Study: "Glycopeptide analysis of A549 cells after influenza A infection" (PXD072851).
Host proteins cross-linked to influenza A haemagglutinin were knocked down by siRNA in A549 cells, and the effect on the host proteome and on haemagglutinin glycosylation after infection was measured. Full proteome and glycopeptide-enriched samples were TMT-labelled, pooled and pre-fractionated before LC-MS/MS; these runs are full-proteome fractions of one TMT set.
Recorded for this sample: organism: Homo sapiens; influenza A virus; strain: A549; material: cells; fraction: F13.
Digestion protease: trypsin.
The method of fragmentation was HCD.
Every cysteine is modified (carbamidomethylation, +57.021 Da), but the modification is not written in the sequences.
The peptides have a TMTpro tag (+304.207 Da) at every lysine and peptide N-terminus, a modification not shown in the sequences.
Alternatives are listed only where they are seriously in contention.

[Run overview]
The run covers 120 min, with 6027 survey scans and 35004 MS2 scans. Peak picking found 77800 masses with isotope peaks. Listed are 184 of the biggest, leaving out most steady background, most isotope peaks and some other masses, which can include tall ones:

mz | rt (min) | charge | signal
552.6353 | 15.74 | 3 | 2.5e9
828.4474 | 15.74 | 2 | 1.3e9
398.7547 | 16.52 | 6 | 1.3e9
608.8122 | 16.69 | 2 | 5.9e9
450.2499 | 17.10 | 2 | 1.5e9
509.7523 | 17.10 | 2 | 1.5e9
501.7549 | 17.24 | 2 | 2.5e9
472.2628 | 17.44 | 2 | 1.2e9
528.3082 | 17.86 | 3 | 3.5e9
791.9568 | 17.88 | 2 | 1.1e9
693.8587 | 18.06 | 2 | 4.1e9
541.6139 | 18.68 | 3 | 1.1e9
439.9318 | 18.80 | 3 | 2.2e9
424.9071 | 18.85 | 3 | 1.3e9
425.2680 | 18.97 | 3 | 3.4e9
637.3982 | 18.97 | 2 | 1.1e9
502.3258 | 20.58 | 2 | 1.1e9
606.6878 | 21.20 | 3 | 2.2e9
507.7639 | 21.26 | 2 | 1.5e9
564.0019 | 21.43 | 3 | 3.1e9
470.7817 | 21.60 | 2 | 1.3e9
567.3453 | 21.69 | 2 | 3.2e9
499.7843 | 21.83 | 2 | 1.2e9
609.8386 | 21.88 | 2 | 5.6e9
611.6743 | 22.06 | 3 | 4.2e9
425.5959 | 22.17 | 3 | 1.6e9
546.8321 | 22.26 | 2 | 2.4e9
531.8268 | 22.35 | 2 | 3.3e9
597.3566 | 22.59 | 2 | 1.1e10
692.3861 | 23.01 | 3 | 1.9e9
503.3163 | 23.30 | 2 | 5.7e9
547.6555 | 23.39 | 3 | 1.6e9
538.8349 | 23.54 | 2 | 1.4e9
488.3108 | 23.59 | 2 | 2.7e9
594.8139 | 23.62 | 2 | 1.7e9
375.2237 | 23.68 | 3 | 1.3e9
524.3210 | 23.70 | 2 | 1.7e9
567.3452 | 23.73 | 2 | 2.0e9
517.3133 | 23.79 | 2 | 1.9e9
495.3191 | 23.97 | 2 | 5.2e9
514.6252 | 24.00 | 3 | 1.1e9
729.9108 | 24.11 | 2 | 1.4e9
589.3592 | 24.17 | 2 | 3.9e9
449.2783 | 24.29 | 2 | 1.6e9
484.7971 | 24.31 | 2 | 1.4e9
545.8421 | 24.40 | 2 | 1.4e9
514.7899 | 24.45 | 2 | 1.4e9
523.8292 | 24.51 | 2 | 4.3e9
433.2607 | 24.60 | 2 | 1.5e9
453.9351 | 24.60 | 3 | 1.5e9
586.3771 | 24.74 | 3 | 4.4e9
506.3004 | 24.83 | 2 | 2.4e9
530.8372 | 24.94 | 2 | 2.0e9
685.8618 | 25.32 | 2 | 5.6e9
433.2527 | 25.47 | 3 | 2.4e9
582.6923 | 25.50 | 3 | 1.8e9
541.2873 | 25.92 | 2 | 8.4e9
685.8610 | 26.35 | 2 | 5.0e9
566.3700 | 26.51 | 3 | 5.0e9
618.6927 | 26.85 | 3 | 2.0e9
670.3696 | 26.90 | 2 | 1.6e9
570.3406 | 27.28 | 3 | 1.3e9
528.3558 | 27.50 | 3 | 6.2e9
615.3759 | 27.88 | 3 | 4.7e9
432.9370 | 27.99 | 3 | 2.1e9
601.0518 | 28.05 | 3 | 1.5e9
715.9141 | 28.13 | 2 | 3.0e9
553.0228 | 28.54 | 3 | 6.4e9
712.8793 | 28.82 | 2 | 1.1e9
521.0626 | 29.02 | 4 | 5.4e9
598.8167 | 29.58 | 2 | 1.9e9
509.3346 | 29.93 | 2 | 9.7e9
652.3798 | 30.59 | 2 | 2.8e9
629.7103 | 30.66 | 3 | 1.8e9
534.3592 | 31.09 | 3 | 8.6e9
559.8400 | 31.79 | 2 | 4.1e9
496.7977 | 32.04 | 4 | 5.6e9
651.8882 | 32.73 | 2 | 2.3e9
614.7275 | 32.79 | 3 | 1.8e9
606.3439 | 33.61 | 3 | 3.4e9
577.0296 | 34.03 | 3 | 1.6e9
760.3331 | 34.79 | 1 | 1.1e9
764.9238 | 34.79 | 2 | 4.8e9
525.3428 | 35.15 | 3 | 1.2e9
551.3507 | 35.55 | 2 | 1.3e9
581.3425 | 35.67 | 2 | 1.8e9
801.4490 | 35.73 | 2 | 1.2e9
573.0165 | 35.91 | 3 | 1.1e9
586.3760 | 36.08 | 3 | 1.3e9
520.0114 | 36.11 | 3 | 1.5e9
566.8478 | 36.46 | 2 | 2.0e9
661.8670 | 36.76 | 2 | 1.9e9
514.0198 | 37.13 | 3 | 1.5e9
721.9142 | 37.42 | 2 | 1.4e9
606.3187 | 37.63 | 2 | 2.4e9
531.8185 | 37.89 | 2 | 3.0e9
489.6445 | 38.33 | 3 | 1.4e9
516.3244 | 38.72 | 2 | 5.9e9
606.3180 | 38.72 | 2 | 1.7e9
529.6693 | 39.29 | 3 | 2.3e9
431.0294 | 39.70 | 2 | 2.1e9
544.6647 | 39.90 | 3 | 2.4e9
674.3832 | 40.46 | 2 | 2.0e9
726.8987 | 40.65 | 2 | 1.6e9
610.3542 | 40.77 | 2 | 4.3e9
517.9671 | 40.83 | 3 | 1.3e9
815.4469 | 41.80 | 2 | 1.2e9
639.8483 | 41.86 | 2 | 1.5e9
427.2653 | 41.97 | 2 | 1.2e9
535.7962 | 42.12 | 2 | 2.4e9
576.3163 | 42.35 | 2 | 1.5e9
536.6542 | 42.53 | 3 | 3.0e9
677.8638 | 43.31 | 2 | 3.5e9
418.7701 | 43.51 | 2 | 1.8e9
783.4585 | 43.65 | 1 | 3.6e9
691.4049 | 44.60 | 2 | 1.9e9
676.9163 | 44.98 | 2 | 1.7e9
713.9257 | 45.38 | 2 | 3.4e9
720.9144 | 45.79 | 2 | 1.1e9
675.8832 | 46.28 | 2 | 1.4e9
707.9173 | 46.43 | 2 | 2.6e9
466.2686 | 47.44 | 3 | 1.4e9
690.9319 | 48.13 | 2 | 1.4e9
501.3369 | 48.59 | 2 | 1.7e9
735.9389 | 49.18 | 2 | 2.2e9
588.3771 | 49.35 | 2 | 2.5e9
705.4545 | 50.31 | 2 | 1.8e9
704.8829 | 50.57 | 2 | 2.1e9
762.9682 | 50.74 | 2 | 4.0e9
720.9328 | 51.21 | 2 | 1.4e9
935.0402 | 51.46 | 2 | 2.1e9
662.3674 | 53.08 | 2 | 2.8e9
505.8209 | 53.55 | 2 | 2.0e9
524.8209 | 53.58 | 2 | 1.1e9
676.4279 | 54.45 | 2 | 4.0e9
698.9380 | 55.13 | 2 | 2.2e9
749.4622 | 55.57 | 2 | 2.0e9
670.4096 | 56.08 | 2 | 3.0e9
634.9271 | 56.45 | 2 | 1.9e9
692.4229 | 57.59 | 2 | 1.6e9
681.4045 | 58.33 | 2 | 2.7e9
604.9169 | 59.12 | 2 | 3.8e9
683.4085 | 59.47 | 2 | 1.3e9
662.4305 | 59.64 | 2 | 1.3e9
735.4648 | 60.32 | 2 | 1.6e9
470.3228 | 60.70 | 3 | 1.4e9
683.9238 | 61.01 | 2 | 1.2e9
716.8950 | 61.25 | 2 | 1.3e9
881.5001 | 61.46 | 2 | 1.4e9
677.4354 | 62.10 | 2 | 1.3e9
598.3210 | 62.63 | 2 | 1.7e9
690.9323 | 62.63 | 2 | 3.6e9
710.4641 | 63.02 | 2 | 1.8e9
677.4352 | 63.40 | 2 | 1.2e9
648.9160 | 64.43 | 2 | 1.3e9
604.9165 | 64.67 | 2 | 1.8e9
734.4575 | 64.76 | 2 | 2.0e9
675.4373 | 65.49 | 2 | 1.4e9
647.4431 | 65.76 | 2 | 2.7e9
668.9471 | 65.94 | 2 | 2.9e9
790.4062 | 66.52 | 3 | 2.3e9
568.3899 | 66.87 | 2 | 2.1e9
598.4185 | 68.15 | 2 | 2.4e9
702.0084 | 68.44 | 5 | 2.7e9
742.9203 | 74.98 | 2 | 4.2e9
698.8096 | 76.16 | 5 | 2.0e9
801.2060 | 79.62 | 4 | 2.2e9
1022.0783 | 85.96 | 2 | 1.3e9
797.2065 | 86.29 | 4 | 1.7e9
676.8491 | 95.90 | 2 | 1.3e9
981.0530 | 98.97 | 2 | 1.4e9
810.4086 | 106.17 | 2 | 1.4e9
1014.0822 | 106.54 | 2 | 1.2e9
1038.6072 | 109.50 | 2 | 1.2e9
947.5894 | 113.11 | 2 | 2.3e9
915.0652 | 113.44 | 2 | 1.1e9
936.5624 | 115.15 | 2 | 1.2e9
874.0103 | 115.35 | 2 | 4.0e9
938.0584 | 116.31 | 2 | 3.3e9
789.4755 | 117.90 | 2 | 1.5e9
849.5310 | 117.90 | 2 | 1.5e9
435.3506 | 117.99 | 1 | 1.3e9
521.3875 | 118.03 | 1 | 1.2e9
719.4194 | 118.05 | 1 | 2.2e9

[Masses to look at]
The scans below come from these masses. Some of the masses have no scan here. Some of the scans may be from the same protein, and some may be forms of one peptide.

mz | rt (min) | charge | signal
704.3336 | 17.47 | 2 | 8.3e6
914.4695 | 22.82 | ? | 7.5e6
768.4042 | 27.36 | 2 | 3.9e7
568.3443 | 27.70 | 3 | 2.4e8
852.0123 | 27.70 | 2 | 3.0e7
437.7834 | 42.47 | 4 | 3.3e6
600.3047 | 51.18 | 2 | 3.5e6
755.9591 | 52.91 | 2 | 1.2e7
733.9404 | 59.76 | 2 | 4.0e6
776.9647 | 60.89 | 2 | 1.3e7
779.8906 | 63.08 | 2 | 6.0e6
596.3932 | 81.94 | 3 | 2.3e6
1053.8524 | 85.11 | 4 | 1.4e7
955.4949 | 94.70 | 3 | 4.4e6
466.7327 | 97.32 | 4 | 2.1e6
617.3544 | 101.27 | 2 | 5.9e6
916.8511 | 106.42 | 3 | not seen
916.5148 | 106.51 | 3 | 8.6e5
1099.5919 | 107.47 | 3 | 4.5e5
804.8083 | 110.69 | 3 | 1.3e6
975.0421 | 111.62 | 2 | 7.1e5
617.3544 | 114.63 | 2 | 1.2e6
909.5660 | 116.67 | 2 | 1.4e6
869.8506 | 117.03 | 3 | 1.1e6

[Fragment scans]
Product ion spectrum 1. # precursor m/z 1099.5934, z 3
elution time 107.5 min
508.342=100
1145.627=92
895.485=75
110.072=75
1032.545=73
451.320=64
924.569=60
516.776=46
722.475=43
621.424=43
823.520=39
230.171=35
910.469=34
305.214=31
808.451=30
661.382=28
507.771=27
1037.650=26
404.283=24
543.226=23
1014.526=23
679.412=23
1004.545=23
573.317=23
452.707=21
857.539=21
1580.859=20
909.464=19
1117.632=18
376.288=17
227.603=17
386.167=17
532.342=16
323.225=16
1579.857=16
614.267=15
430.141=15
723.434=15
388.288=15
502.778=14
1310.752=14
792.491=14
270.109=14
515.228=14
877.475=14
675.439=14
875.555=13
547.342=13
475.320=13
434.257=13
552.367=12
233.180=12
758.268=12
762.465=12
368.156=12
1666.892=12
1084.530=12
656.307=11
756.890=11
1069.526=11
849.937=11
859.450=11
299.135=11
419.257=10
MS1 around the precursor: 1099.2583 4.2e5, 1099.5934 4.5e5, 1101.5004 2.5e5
Call: ELNFSHLPSNSVSPGDCLLTTTLGK with an M+1 precursor
Confidence: fairly confident
Alternative assignments: ELNFSHLPSN[Deamidated]SVSPGDCLLTTTLGK - doubtful
A deamidated peptide is hard to tell from a heavier isotope of the unmodified one.
From: RecQ-like DNA helicase BLM (BLM, P54132)
Matched peaks for the leading candidate:
110.07,immonium H
270.11,internal-PGD
299.14,internal-PSN
305.21,intact tag
386.17,internal-PSNS
430.14,internal-PGDC
434.26,b1+
451.32,y1+
507.77,b6-H2O++
508.34,y2+
516.78,b6++
543.23,internal-PGDCL
547.34,b2+
573.32,b7++
621.42,y3+
656.31,internal-PGDCLL
661.38,b3+
722.48,y4+
756.89,b11-H2O++
808.45,b4+
823.52,y5+
849.94,b13-H2O++
877.48,b5-H2O+
895.49,b5+
924.57,y6+
1004.55,a6+
1014.53,b6-H2O+
1032.55,b6+
1037.65,y7+
1117.63,a7+
1145.63,b7+
1579.86,y12+
1580.86,y12+ isotope
1666.89,y13+

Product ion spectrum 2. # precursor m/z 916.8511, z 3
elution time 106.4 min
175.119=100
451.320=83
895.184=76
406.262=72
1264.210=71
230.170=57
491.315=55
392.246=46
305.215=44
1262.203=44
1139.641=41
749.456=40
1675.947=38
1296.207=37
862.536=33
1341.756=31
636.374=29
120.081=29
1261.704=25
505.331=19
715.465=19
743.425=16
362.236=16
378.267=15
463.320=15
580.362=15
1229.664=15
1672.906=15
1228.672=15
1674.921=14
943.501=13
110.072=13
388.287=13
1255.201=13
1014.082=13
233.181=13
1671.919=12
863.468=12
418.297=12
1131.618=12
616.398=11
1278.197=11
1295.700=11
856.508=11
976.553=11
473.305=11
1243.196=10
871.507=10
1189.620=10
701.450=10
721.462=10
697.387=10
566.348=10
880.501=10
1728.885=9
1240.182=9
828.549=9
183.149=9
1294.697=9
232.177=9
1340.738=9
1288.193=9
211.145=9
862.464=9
Call: TVMLIPGDKMNEIMDK with an M+1 precursor
Confidence: confident
From: BRCA2 and CDKN1A-interacting protein (BCCIP, Q9P287)
Matched peaks:
305.22,intact tag
378.27,a1+
406.26,b1+
451.32,y1+
505.33,b2+
566.35,y2+
636.37,b3+
697.39,y3+
721.46,a4+
749.46,b4+
862.54,b5+
943.50,y11++

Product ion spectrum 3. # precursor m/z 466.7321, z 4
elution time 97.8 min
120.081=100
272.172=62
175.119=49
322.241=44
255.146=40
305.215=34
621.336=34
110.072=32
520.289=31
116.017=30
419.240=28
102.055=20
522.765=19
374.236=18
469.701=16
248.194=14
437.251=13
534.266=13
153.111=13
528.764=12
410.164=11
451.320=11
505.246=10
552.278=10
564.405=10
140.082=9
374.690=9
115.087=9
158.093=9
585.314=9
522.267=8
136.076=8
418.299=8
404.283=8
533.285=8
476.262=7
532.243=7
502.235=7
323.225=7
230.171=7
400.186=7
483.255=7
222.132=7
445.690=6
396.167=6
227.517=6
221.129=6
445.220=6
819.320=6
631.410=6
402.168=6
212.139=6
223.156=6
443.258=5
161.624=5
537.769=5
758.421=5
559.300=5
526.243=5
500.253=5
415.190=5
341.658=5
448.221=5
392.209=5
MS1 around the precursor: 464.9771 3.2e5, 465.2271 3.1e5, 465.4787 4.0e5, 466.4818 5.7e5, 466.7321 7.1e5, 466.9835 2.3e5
Call: unassigned

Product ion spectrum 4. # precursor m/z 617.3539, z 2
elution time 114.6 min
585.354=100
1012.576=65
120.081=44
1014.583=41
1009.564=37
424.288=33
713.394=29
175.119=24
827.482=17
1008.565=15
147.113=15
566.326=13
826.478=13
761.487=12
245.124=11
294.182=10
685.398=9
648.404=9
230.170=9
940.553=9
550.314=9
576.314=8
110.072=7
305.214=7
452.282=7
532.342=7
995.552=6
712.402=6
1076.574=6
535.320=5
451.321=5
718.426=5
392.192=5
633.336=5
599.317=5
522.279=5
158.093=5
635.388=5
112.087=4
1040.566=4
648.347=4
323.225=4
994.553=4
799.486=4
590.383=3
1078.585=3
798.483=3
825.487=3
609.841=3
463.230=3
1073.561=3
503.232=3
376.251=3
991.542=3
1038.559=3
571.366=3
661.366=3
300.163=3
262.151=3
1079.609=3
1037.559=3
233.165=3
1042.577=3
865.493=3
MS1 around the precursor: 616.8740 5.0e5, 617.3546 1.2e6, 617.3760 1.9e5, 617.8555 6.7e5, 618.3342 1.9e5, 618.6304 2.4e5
Call: FM[Oxidation]LLFSR
Confidence: confident
From: AP-1 complex subunit sigma-2 (AP1S2, P56377) (or a close relative)
Matched peaks:
112.09,immonium R-NH3
120.08,immonium F
158.09,y1-NH3+
175.12,y1+
245.12,y2-NH3+
262.15,y2+
305.21,intact tag
392.19,y3-NH3+
424.29,a1+
452.28,b1+
535.32,b2-CH4SO+
585.35,precursor-CH4SO++
599.32,b2+
635.39,y5+
648.40,b3-CH4SO+
712.40,b3+
718.43,y6-CH4SO+
761.49,b4-CH4SO+
825.49,b4+

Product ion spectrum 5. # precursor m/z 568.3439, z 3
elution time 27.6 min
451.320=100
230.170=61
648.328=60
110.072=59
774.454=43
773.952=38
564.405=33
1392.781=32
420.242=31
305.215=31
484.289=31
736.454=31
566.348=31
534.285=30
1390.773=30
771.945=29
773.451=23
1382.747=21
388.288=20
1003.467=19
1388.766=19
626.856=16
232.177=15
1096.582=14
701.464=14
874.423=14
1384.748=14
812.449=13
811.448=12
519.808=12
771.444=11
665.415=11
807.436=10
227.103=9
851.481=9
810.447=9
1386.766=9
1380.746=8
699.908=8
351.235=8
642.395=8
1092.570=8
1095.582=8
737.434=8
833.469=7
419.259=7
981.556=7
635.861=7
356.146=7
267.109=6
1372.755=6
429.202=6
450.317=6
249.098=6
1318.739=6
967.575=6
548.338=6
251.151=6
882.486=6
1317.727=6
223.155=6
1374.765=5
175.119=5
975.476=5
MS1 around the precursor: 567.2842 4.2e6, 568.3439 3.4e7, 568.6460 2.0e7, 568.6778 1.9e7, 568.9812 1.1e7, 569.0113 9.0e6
Call: DKDAVDK
Confidence: confident
From: Protein S100-P (S100P, P25815)
Matched peaks:
305.22,intact tag
420.24,b1+
451.32,y1+
484.29,b3++
519.81,b4++
548.34,y2-H2O+
566.35,y2+
626.86,b6++
642.40,y6++
665.42,y3+
736.45,y4+
833.47,y5-H2O+
851.48,y5+
967.58,b3+

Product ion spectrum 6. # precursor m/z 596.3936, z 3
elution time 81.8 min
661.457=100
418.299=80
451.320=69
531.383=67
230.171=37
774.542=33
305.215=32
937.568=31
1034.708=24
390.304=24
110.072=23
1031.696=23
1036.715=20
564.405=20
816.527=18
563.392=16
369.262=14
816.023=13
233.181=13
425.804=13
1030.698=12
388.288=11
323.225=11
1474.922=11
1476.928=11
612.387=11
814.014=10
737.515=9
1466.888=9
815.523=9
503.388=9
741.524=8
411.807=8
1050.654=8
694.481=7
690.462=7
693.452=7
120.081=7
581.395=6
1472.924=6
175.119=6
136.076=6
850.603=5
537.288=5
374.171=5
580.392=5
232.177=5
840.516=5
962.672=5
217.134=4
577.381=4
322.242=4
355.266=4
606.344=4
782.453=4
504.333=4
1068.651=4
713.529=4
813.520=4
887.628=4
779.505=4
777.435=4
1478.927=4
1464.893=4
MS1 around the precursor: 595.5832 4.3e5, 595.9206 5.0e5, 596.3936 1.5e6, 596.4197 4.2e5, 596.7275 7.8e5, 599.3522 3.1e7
Call: KLPFEIK
Confidence: confident
From: Aspartate--tRNA ligase, mitochondrial (DARS2, Q6PI48)
Matched peaks:
120.08,immonium F
305.22,intact tag
369.26,b1++
374.17,internal-PFE
425.80,b2++
451.32,y1+
564.41,y2+
612.39,b5++
693.45,y3+
737.52,b1+
840.52,y4+
850.60,b2+
937.57,y5+
1050.65,y6+

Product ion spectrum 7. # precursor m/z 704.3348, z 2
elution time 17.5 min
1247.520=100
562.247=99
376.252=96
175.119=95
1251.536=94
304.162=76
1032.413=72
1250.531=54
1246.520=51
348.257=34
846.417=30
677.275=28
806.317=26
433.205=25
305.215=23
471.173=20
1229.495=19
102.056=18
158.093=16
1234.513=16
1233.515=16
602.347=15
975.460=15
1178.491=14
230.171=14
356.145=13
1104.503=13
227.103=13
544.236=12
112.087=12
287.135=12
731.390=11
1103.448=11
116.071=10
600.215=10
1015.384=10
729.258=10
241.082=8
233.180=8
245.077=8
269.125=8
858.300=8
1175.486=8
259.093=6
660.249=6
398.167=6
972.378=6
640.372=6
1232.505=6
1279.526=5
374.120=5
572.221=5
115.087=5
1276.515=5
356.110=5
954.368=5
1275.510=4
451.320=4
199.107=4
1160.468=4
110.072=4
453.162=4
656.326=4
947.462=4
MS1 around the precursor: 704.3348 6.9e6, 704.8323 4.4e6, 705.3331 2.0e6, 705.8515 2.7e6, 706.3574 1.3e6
Call: APEEDEEER
Confidence: confident
From: Mitochondrial inner membrane m-AAA protease component paraplegin (SPG7, Q9UQ90)
Matched peaks:
102.06,immonium E
112.09,immonium R-NH3
158.09,y1-NH3+
175.12,y1+
199.11,internal-PE-CO
227.10,internal-PE
241.08,internal-EE-H2O
245.08,internal-ED
259.09,internal-EE
287.14,y2-NH3+
304.16,y2+
305.22,intact tag
348.26,a1+
356.11,internal-EED-H2O
356.15,internal-PEE
374.12,internal-EED
376.25,b1+
433.21,y3+
471.17,internal-PEED
544.24,y4-H2O+
562.25,y4+
600.22,internal-PEEDE
602.35,b3+
660.25,y5-NH3+
677.28,y5+
729.26,internal-PEEDEE
731.39,b4+
806.32,y6+
846.42,b5+
947.46,a6+
975.46,b6+
1015.38,y8-NH3+
1032.41,y8+
1104.50,b7+

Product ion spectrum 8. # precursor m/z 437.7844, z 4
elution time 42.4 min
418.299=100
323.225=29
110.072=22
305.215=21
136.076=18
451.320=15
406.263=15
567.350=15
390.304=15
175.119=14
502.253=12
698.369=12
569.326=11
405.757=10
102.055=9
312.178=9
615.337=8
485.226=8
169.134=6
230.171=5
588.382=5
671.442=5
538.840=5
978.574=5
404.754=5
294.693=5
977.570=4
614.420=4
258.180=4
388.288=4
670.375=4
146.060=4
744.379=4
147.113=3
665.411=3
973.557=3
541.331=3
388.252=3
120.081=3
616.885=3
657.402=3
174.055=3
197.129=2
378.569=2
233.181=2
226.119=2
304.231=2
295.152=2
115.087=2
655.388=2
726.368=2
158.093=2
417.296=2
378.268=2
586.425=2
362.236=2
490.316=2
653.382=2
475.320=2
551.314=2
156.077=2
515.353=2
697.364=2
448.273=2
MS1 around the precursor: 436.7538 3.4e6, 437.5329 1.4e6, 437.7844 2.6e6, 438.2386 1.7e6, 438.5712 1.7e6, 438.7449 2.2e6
Call: unknown

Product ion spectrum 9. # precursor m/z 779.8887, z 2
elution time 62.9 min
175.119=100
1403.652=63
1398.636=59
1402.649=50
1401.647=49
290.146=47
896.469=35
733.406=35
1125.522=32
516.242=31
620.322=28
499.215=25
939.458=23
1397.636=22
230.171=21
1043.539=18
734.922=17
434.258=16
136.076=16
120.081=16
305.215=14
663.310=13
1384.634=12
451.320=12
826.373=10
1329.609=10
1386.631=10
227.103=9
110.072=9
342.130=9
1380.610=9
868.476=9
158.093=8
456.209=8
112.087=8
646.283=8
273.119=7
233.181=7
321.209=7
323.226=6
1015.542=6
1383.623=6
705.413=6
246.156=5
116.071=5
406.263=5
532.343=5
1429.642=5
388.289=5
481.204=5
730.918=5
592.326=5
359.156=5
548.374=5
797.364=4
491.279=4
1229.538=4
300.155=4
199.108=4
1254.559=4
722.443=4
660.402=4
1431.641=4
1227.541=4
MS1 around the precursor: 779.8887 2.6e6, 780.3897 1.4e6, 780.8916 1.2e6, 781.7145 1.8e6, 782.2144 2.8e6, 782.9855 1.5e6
Call: EGELYFPEDR
Confidence: confident
From: TAF6-like RNA polymerase II p300/CBP-associated factor-associated factor 65 kDa subunit 6L (TAF6L, Q9Y6J9)
Matched peaks:
112.09,immonium R-NH3
120.08,immonium F
136.08,immonium Y
158.09,y1-NH3+
175.12,y1+
199.11,internal-PE-CO
227.10,internal-PE
273.12,y2-NH3+
290.15,y2+
300.16,internal-GEL
305.22,intact tag
342.13,internal-PED
406.26,a1+
434.26,b1+
491.28,b2+
499.22,y4-NH3+
516.24,y4+
592.33,a3+
620.32,b3+
646.28,y5-NH3+
663.31,y5+
705.41,a4+
733.41,b4+
826.37,y6+
868.48,a5+
896.47,b5+
939.46,y7+
1015.54,a6+
1043.54,b6+
1125.52,y9+

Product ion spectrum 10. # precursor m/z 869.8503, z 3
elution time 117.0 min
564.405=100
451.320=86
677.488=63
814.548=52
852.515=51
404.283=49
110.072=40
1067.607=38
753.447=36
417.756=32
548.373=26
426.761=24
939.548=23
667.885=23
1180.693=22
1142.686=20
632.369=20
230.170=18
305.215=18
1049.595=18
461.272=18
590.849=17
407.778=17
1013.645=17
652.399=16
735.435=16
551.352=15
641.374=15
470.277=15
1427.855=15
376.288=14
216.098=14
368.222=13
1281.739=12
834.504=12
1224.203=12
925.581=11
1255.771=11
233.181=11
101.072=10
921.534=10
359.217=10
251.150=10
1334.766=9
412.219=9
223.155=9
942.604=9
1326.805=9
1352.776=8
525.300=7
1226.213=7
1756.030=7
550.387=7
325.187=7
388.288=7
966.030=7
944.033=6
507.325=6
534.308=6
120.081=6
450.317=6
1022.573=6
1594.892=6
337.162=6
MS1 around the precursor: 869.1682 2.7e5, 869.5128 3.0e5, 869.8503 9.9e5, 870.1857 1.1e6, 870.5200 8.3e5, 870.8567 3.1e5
Call: VFTTVSQITAIEAQHLLK
Confidence: confident
From: Glycogen [starch] synthase, muscle (GYS1, P13807)
Matched peaks:
101.07,immonium Q
110.07,immonium H
120.08,immonium F
216.10,internal-SQ
223.16,internal-HL-CO
251.15,internal-HL
305.22,intact tag
337.16,internal-AQH
376.29,a1+
404.28,b1+
407.78,y4++
451.32,y1+
507.33,y6++
551.35,b2+
564.41,y2+
652.40,b3+
677.49,y3+
735.44,b4-H2O+
753.45,b4+
814.55,y4+
834.50,b5-H2O+
852.52,b5+
921.53,b6-H2O+
925.58,y5-NH3+
939.55,b6+
942.60,y5+
966.03,b15++
1013.65,y6+
1022.57,b16++
1049.60,b7-H2O+
1067.61,b7+
1142.69,y7+
1180.69,b8+
1255.77,y8+
1281.74,b9+
1326.81,y9+
1334.77,b10-H2O+
1352.78,b10+
1427.86,y10+
1594.89,b12+
1756.03,y13+

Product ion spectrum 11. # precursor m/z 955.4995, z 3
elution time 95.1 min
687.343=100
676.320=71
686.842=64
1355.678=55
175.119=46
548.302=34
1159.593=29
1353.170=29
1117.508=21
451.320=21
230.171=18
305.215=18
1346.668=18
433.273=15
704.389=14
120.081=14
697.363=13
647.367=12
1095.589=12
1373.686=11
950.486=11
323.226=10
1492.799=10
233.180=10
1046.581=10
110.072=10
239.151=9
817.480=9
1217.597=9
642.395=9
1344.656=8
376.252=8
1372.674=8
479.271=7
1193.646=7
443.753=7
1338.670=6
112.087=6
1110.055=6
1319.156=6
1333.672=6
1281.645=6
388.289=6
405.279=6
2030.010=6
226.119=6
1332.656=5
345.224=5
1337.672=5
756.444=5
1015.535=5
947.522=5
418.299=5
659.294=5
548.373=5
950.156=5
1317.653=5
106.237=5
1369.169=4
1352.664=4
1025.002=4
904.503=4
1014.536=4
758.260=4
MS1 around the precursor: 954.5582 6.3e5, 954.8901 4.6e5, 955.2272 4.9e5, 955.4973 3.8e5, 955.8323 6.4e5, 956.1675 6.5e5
Call: QDVGISAAFLADVRPQTDGCNGLR
Confidence: fairly confident
From: General transcription factor IIH subunit 1 (GTF2H1, P32780)
Matched peaks:
112.09,immonium R-NH3
120.08,immonium F
175.12,y1+
305.22,intact tag
345.22,y3+
405.28,a1+
433.27,b1+
548.30,b2+
647.37,b3+
659.29,y6-NH3+
676.32,y6+
686.84,y12++
687.34,y12++ isotope
704.39,b4+
817.48,b5+
904.50,b6+
1046.58,b8+
1117.51,y10+
1193.65,b9+
1372.67,y12+
1373.69,y12+ isotope
1492.80,b12+

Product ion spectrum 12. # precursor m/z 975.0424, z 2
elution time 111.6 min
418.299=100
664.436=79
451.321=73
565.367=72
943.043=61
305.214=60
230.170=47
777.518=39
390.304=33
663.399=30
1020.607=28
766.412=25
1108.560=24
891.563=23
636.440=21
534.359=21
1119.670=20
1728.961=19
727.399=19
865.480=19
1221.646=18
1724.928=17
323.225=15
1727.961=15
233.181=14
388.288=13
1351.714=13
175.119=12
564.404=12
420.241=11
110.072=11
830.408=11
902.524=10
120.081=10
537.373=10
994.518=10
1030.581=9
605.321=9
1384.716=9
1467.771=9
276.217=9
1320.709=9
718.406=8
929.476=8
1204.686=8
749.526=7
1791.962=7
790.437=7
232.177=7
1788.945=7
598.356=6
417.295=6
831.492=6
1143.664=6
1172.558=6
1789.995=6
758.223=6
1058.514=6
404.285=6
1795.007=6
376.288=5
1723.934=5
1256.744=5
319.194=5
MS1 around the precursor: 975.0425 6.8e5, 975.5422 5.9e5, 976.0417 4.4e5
Call: no confident match

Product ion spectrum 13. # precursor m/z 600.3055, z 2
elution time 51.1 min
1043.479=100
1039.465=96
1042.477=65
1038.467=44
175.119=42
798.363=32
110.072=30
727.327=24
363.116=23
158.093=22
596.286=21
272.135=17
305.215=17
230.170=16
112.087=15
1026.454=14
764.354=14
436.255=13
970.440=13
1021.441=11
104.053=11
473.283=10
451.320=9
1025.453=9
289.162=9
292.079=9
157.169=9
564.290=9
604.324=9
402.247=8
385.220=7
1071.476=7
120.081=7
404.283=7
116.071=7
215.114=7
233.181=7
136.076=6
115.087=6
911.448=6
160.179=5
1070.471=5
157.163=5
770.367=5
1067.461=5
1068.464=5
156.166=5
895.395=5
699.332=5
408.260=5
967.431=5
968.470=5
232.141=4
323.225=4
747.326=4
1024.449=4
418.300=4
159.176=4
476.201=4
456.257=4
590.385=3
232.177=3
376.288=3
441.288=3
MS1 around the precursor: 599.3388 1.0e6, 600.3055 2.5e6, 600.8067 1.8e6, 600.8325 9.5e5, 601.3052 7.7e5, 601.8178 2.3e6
Call: MCMALGGR
Confidence: confident
From: Mitochondrial inner membrane m-AAA protease component paraplegin (SPG7, Q9UQ90)
Matched peaks:
104.05,immonium M
112.09,immonium R-NH3
158.09,y1-NH3+
175.12,y1+
215.11,y2-NH3+
232.14,y2+
272.14,y3-NH3+
289.16,y3+
305.22,intact tag
363.12,internal-CMA
385.22,y4-NH3+
402.25,y4+
408.26,a1+
436.26,b1+
456.26,y5-NH3+
473.28,y5+
476.20,internal-CMAL
596.29,b2+
604.32,y6+
699.33,a3+
727.33,b3+
747.33,y7-NH3+
764.35,y7+
770.37,a4+
798.36,b4+
911.45,b5+
968.47,b6+

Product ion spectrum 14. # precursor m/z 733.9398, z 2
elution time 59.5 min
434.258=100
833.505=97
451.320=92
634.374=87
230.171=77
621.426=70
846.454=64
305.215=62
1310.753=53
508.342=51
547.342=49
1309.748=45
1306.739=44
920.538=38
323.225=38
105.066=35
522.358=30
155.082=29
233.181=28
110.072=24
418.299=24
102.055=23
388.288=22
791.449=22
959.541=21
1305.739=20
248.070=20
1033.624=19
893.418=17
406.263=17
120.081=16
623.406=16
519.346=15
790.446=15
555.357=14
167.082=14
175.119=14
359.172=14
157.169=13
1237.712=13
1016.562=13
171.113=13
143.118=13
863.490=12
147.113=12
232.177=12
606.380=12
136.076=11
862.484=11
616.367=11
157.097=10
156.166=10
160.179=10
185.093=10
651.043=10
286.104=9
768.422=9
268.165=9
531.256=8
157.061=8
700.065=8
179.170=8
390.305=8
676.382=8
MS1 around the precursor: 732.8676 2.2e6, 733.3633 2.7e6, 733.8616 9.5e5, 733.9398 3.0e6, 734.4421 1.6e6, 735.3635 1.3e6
Call: ELSPDLGK
Confidence: confident
From: E3 ISG15--protein ligase HERC5 (HERC5, Q9UII4)
Matched peaks:
102.06,immonium E
143.12,internal-LG-CO
157.10,internal-SP-CO
167.08,internal-SP-H2O
171.11,internal-LG
185.09,internal-SP
305.22,intact tag
406.26,a1+
434.26,b1+
451.32,y1+
508.34,y2+
519.35,a2+
547.34,b2+
606.38,a3+
616.37,b3-H2O+
621.43,y3+
634.37,b3+
833.51,y5+
846.45,b5+
920.54,y6+
959.54,b6+
1016.56,b7+
1033.62,y7+

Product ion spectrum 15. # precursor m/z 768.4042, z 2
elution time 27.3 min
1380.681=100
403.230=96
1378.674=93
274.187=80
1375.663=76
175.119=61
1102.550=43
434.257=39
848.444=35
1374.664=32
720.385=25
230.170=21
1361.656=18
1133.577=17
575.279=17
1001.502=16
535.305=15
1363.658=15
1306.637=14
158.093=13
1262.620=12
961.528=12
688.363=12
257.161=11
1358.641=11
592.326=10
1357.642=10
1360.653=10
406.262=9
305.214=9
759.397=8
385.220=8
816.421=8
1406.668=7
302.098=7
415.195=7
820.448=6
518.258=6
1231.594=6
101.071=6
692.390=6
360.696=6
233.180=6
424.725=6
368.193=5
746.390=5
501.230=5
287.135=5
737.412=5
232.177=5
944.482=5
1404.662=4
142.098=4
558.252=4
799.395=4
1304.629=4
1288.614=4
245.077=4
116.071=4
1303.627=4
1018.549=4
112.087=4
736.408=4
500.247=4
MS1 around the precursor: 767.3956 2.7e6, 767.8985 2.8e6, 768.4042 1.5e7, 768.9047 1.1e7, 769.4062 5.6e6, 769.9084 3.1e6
Call: ETGQQIGDEVR
Confidence: confident
From: Egl nine homolog 1 (EGLN1, Q9GZT9)
Matched peaks:
101.07,immonium Q
112.09,immonium R-NH3
158.09,y1-NH3+
175.12,y1+
245.08,internal-DE
257.16,y2-NH3+
274.19,y2+
287.14,internal-TGQ
302.10,internal-GDE
305.21,intact tag
385.22,y3-H2O+
403.23,y3+
406.26,a1+
415.20,internal-TGQQ
434.26,b1+
500.25,y4-H2O+
501.23,y4-NH3+
518.26,y4+
535.31,b2+
558.25,y5-NH3+
575.28,y5+
592.33,b3+
688.36,y6+
692.39,a4+
720.39,b4+
759.40,precursor-H2O++
799.40,y7-NH3+
816.42,y7+
820.45,a5+
848.44,b5+
944.48,y8+
961.53,b6+
1001.50,y9+
1018.55,b7+
1102.55,y10+
1133.58,b8+
1262.62,b9+

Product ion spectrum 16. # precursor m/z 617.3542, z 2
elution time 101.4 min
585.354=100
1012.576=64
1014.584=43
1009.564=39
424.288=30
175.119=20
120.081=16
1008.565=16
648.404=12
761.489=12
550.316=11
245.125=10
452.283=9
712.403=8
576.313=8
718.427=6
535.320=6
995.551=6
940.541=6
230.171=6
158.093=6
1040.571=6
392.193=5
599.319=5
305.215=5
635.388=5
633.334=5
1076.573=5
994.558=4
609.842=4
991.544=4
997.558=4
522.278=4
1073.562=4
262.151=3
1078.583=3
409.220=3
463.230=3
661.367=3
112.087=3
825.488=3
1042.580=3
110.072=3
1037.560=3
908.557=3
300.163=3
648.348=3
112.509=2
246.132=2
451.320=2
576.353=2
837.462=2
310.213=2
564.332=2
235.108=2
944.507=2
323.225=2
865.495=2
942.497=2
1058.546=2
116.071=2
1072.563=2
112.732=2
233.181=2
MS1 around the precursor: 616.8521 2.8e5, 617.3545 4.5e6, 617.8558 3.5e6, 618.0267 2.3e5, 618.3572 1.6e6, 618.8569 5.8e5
Same precursor as scan 4, but 13 min earlier. The peaks in common include scan 4's b1+, b2+, b3+, b4+, y1+, y2+ and y5+.
Call: FM[Oxidation]LLFSR
Confidence: confident
From: AP-1 complex subunit sigma-2 (AP1S2, P56377) (or a close relative)
Matched peaks:
112.09,immonium R-NH3
120.08,immonium F
158.09,y1-NH3+
175.12,y1+
245.13,y2-NH3+
262.15,y2+
305.22,intact tag
392.19,y3-NH3+
409.22,y3+
424.29,a1+
452.28,b1+
535.32,b2-CH4SO+
585.35,precursor-CH4SO++
599.32,b2+
635.39,y5+
648.40,b3-CH4SO+
712.40,b3+
718.43,y6-CH4SO+
761.49,b4-CH4SO+
825.49,b4+
908.56,b5-CH4SO+

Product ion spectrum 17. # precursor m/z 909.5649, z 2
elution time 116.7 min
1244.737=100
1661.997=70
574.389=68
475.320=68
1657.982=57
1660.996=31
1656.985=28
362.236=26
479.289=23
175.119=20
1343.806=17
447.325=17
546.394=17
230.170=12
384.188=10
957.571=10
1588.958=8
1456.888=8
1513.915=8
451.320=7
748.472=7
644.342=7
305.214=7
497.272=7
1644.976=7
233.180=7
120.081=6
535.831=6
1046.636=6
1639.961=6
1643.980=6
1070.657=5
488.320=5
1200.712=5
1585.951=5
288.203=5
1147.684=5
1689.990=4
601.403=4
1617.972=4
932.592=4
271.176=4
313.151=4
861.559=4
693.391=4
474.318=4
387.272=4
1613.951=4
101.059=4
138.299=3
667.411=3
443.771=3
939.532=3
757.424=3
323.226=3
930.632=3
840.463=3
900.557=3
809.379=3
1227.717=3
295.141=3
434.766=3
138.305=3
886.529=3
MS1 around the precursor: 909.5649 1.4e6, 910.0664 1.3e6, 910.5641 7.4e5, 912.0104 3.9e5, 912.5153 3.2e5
Call: GLVPTNAIFITVLR
Confidence: confident
From: Galactosylceramide sulfotransferase (GAL3ST1, Q99999)
Matched peaks:
120.08,immonium F
175.12,y1+
271.18,y2-NH3+
288.20,y2+
295.14,internal-PTN-H2O
305.21,intact tag
313.15,internal-PTN
362.24,b1+
384.19,internal-PTNA
387.27,y3+
447.33,a2+
475.32,b2+
488.32,y4+
497.27,internal-PTNAI
546.39,a3+
574.39,b3+
601.40,y5+
644.34,internal-PTNAIF
748.47,y6+
861.56,y7+
886.53,b6+
900.56,precursor-H2O++
932.59,y8+
957.57,b7+
1046.64,y9+
1070.66,b8+
1147.68,y10+
1227.72,y11-NH3+
1244.74,y11+
1343.81,y12+
1456.89,y13+

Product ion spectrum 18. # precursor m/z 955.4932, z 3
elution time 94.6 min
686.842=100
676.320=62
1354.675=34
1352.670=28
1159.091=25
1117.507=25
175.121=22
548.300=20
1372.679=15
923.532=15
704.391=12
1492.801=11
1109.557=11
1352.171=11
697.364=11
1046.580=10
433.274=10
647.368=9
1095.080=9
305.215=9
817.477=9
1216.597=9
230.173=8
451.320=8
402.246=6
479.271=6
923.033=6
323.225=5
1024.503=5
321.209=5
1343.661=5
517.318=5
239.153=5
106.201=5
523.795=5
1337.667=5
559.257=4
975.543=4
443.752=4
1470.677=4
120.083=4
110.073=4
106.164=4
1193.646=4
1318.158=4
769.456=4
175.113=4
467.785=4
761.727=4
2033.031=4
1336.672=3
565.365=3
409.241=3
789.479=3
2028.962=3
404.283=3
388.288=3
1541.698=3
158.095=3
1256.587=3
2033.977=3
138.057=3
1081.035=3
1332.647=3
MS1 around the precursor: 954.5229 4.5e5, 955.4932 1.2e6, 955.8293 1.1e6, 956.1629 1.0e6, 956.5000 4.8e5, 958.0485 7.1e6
The same precursor as scan 11. Recurring here: that scan's b8+, b9+, b12+, y1+, y6+, y10+, y12+ and y12++.
Call: QDVGISAAFLADVRPQTDGCNGLR
Confidence: confident
From: General transcription factor IIH subunit 1 (GTF2H1, P32780)
Matched peaks:
120.08,immonium F
158.10,y1-NH3+
175.12,y1+
305.22,intact tag
433.27,b1+
548.30,b2+
559.26,y10++
647.37,b3+
676.32,y6+
686.84,y12++
704.39,b4+
789.48,a5+
817.48,b5+
975.54,b7+
1024.50,y19++
1046.58,b8+
1095.08,b18++
1109.56,y21++
1117.51,y10+
1159.09,y22++
1193.65,b9+
1216.60,y23++
1256.59,y11-NH3+
1336.67,b23-H2O++
1354.68,y12-H2O+
1372.68,y12+
1470.68,y13-NH3+
1492.80,b12+

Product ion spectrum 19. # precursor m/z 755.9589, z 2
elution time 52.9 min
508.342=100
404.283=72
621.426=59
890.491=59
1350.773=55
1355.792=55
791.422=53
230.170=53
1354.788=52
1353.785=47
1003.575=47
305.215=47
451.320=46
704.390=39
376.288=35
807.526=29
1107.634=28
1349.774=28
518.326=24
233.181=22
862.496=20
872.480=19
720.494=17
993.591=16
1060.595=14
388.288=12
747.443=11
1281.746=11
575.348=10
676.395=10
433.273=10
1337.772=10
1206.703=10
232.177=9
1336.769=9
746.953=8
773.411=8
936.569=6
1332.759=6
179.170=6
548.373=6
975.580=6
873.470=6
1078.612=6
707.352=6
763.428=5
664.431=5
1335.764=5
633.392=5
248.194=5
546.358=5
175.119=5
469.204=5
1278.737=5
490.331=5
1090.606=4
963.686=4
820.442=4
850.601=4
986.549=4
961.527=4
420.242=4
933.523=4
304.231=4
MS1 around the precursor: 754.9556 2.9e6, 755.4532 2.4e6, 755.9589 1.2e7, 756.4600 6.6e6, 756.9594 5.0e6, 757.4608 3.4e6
Call: VNGESVIGK
Confidence: confident
From: Rho GTPase-activating protein 21 (ARHGAP21, Q5T5U3) (or a close relative)
Matched peaks:
305.22,intact tag
376.29,a1+
404.28,b1+
451.32,y1+
490.33,a2+
508.34,y2+
518.33,b2+
575.35,b3+
621.43,y3+
676.40,a4+
704.39,b4+
720.49,y4+
746.95,precursor-H2O++
747.44,precursor-NH3++
763.43,a5+
773.41,b5-H2O+
791.42,b5+
807.53,y5+
862.50,a6+
872.48,b6-H2O+
873.47,b6-NH3+
890.49,b6+
936.57,y6+
975.58,y7-H2O+
986.55,b7-NH3+
993.59,y7+
1003.58,b7+
1060.60,b8+
1090.61,y8-NH3+
1107.63,y8+

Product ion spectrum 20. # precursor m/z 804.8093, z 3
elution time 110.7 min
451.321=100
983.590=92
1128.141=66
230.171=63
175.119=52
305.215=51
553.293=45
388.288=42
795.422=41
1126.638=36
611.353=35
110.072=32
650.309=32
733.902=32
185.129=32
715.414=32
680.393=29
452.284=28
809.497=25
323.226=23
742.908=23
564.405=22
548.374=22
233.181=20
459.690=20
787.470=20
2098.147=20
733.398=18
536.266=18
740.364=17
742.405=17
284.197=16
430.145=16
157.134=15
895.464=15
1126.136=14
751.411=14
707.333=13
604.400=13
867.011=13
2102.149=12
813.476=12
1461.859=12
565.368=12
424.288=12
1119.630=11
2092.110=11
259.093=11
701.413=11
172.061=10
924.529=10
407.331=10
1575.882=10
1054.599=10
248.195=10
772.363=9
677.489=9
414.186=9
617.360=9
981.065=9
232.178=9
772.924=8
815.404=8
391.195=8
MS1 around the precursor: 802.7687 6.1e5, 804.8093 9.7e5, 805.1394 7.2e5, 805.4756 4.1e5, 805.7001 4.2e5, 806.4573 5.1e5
Call: FLN[Deamidated]DTTKPVGLLLSER
Confidence: confident
From: BRCA2 and CDKN1A-interacting protein (BCCIP, Q9P287)
Matched peaks:
175.12,y1+
284.20,internal-GLL
305.22,intact tag
391.20,y3+
424.29,a1+
452.28,b1+
565.37,b2+
617.36,y5+
680.39,b3+
715.41,b7++
787.47,y7+
795.42,b4+
809.50,y12++
813.48,b9++
867.01,y13++
924.53,y14++
981.07,y15++
983.59,y9+

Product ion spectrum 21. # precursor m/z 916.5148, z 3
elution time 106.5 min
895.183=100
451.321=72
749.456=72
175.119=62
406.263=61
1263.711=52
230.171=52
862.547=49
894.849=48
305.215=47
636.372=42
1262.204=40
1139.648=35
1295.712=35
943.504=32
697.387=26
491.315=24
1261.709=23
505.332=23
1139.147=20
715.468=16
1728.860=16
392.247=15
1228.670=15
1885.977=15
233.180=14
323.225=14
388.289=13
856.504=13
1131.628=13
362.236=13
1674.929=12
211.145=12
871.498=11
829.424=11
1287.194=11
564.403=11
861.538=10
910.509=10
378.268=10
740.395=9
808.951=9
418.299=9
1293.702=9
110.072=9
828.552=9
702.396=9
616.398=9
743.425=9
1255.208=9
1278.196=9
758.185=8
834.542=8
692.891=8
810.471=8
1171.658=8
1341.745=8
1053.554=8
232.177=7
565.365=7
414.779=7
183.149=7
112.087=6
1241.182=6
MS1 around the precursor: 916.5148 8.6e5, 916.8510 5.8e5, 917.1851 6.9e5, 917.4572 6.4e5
Call: TVMLIPGDKMNEIMDK
Confidence: confident
From: BRCA2 and CDKN1A-interacting protein (BCCIP, Q9P287)
Matched peaks:
305.22,intact tag
378.27,a1+
406.26,b1+
451.32,y1+
505.33,b2+
636.37,b3+
697.39,y3+
749.46,b4+
808.95,y8++
810.47,y4+
834.54,a5+
862.55,b5+
910.51,precursor-H2O+++
943.50,y11++
1053.55,y6+

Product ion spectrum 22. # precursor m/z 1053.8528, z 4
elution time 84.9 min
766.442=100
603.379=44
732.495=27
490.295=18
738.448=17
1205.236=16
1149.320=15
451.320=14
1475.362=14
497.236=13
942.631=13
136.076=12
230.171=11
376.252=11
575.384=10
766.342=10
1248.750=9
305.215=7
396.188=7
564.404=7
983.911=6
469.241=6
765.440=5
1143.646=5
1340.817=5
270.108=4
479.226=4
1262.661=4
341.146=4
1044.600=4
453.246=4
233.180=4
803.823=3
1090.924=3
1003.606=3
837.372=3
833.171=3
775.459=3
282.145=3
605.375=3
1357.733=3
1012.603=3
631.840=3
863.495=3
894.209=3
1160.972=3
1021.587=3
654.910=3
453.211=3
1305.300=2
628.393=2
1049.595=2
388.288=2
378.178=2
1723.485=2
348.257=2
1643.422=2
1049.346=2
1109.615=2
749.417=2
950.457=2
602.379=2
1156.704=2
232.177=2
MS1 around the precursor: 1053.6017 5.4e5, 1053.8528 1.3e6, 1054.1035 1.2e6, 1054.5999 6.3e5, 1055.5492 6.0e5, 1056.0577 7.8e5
Call: ANLYPPSNTPGDALSPGGGLRPNGQTKPLPALK with an M+1 precursor
Confidence: fairly confident
From: Egl nine homolog 1 (EGLN1, Q9GZT9)
Matched peaks:
136.08,immonium Y
270.11,internal-PGD
282.15,internal-PPS
305.22,intact tag
341.15,internal-PGDA
348.26,a1+
376.25,b1+
396.19,internal-PPSN
451.32,y1+
490.30,b2+
497.24,internal-PPSNT
564.40,y2+
575.38,a3+
603.38,b3+
732.50,y4+
738.45,a4+
749.42,b4-NH3+
766.44,b4+
803.82,y18+++
863.50,b5+
894.21,y21+++
942.63,y6+
983.91,y24+++
1049.35,precursor-NH3++++
1049.60,precursor-NH3++++ isotope
1149.32,y29+++
1156.70,y17++
1205.24,y18++
1248.75,y19++
1262.66,b9+
1305.30,y20++
1340.82,y21++
1475.36,y24++
1723.49,y29++

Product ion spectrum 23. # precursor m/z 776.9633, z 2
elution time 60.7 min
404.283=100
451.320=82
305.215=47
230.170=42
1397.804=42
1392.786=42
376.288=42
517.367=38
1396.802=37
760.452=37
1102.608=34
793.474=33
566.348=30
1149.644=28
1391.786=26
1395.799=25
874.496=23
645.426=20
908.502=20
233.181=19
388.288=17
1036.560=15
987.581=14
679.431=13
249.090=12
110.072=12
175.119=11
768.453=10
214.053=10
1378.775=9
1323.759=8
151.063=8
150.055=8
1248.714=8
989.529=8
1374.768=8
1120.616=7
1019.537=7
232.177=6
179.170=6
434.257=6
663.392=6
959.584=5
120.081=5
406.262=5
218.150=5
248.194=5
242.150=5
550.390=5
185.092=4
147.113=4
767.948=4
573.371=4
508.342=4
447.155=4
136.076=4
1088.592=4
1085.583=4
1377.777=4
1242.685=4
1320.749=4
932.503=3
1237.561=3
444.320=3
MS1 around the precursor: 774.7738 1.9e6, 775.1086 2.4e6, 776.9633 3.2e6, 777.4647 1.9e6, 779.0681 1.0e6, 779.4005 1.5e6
Call: VLQDNLDK
Confidence: confident
From: Mitochondrial inner membrane m-AAA protease component paraplegin (SPG7, Q9UQ90)
Matched peaks:
242.15,internal-LQ
305.22,intact tag
376.29,a1+
404.28,b1+
451.32,y1+
517.37,b2+
566.35,y2+
645.43,b3+
679.43,y3+
760.45,b4+
768.45,precursor-NH3++
793.47,y4+
874.50,b5+
908.50,y5+
959.58,a6+
987.58,b6+
1019.54,y6-NH3+
1036.56,y6+
1085.58,b7-NH3+
1102.61,b7+
1149.64,y7+

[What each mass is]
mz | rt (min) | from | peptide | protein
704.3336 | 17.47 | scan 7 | APEEDEEER | SPG7
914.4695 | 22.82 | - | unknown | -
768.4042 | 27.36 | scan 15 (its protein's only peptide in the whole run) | ETGQQIGDEVR | EGLN1 (rests on one peptide)
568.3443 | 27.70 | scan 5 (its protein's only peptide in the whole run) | DKDAVDK | S100P (rests on one peptide)
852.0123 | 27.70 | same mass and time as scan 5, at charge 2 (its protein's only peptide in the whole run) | DKDAVDK | S100P (rests on one peptide)
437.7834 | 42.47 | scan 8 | unknown | -
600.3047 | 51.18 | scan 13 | MCMALGGR | SPG7
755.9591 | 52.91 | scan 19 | VNGESVIGK | ARHGAP21 (or a close relative)
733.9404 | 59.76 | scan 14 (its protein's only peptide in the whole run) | ELSPDLGK | HERC5 (rests on one peptide)
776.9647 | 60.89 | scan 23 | VLQDNLDK | SPG7
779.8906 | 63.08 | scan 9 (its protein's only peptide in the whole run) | EGELYFPEDR | TAF6L (rests on one peptide)
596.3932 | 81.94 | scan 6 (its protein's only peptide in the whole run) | KLPFEIK | DARS2 (rests on one peptide)
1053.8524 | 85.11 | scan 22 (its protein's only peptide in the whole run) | ANLYPPSNTPGDALSPGGGLRPNGQTKPLPALK with an M+1 precursor | EGLN1 (rests on one peptide)
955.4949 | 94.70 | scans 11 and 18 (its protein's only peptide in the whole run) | QDVGISAAFLADVRPQTDGCNGLR | GTF2H1 (rests on one peptide)
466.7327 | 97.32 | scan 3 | unknown | -
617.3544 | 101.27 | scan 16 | FM[Oxidation]LLFSR | AP1S2 (or a close relative)
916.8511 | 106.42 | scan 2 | TVMLIPGDKMNEIMDK with an M+1 precursor | BCCIP
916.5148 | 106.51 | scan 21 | TVMLIPGDKMNEIMDK | BCCIP
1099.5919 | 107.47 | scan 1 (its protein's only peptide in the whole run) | ELNFSHLPSNSVSPGDCLLTTTLGK with an M+1 precursor | BLM (rests on one peptide)
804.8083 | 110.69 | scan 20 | FLN[Deamidated]DTTKPVGLLLSER | BCCIP
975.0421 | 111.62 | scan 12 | unknown | -
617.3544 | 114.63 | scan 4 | FM[Oxidation]LLFSR | AP1S2 (or a close relative)
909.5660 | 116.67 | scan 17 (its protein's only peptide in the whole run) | GLVPTNAIFITVLR | GAL3ST1 (rests on one peptide)
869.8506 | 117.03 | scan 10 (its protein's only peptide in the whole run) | VFTTVSQITAIEAQHLLK | GYS1 (rests on one peptide)

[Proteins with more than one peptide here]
- Scans 2, 20 and 21: 2 peptides of BRCA2 and CDKN1A-interacting protein (BCCIP, Q9P287). These scans cover residues 168-183 and 292-307 of its 314 residues.
- Scans 7, 13 and 23: 3 peptides of Mitochondrial inner membrane m-AAA protease component paraplegin (SPG7, Q9UQ90). These scans cover residues 120-128, 626-633 and 717-724 of its 795 residues.
- Scans 15 and 22: 2 peptides of Egl nine homolog 1 (EGLN1, Q9GZT9). These scans cover residues 160-192 and 217-227 of its 426 residues.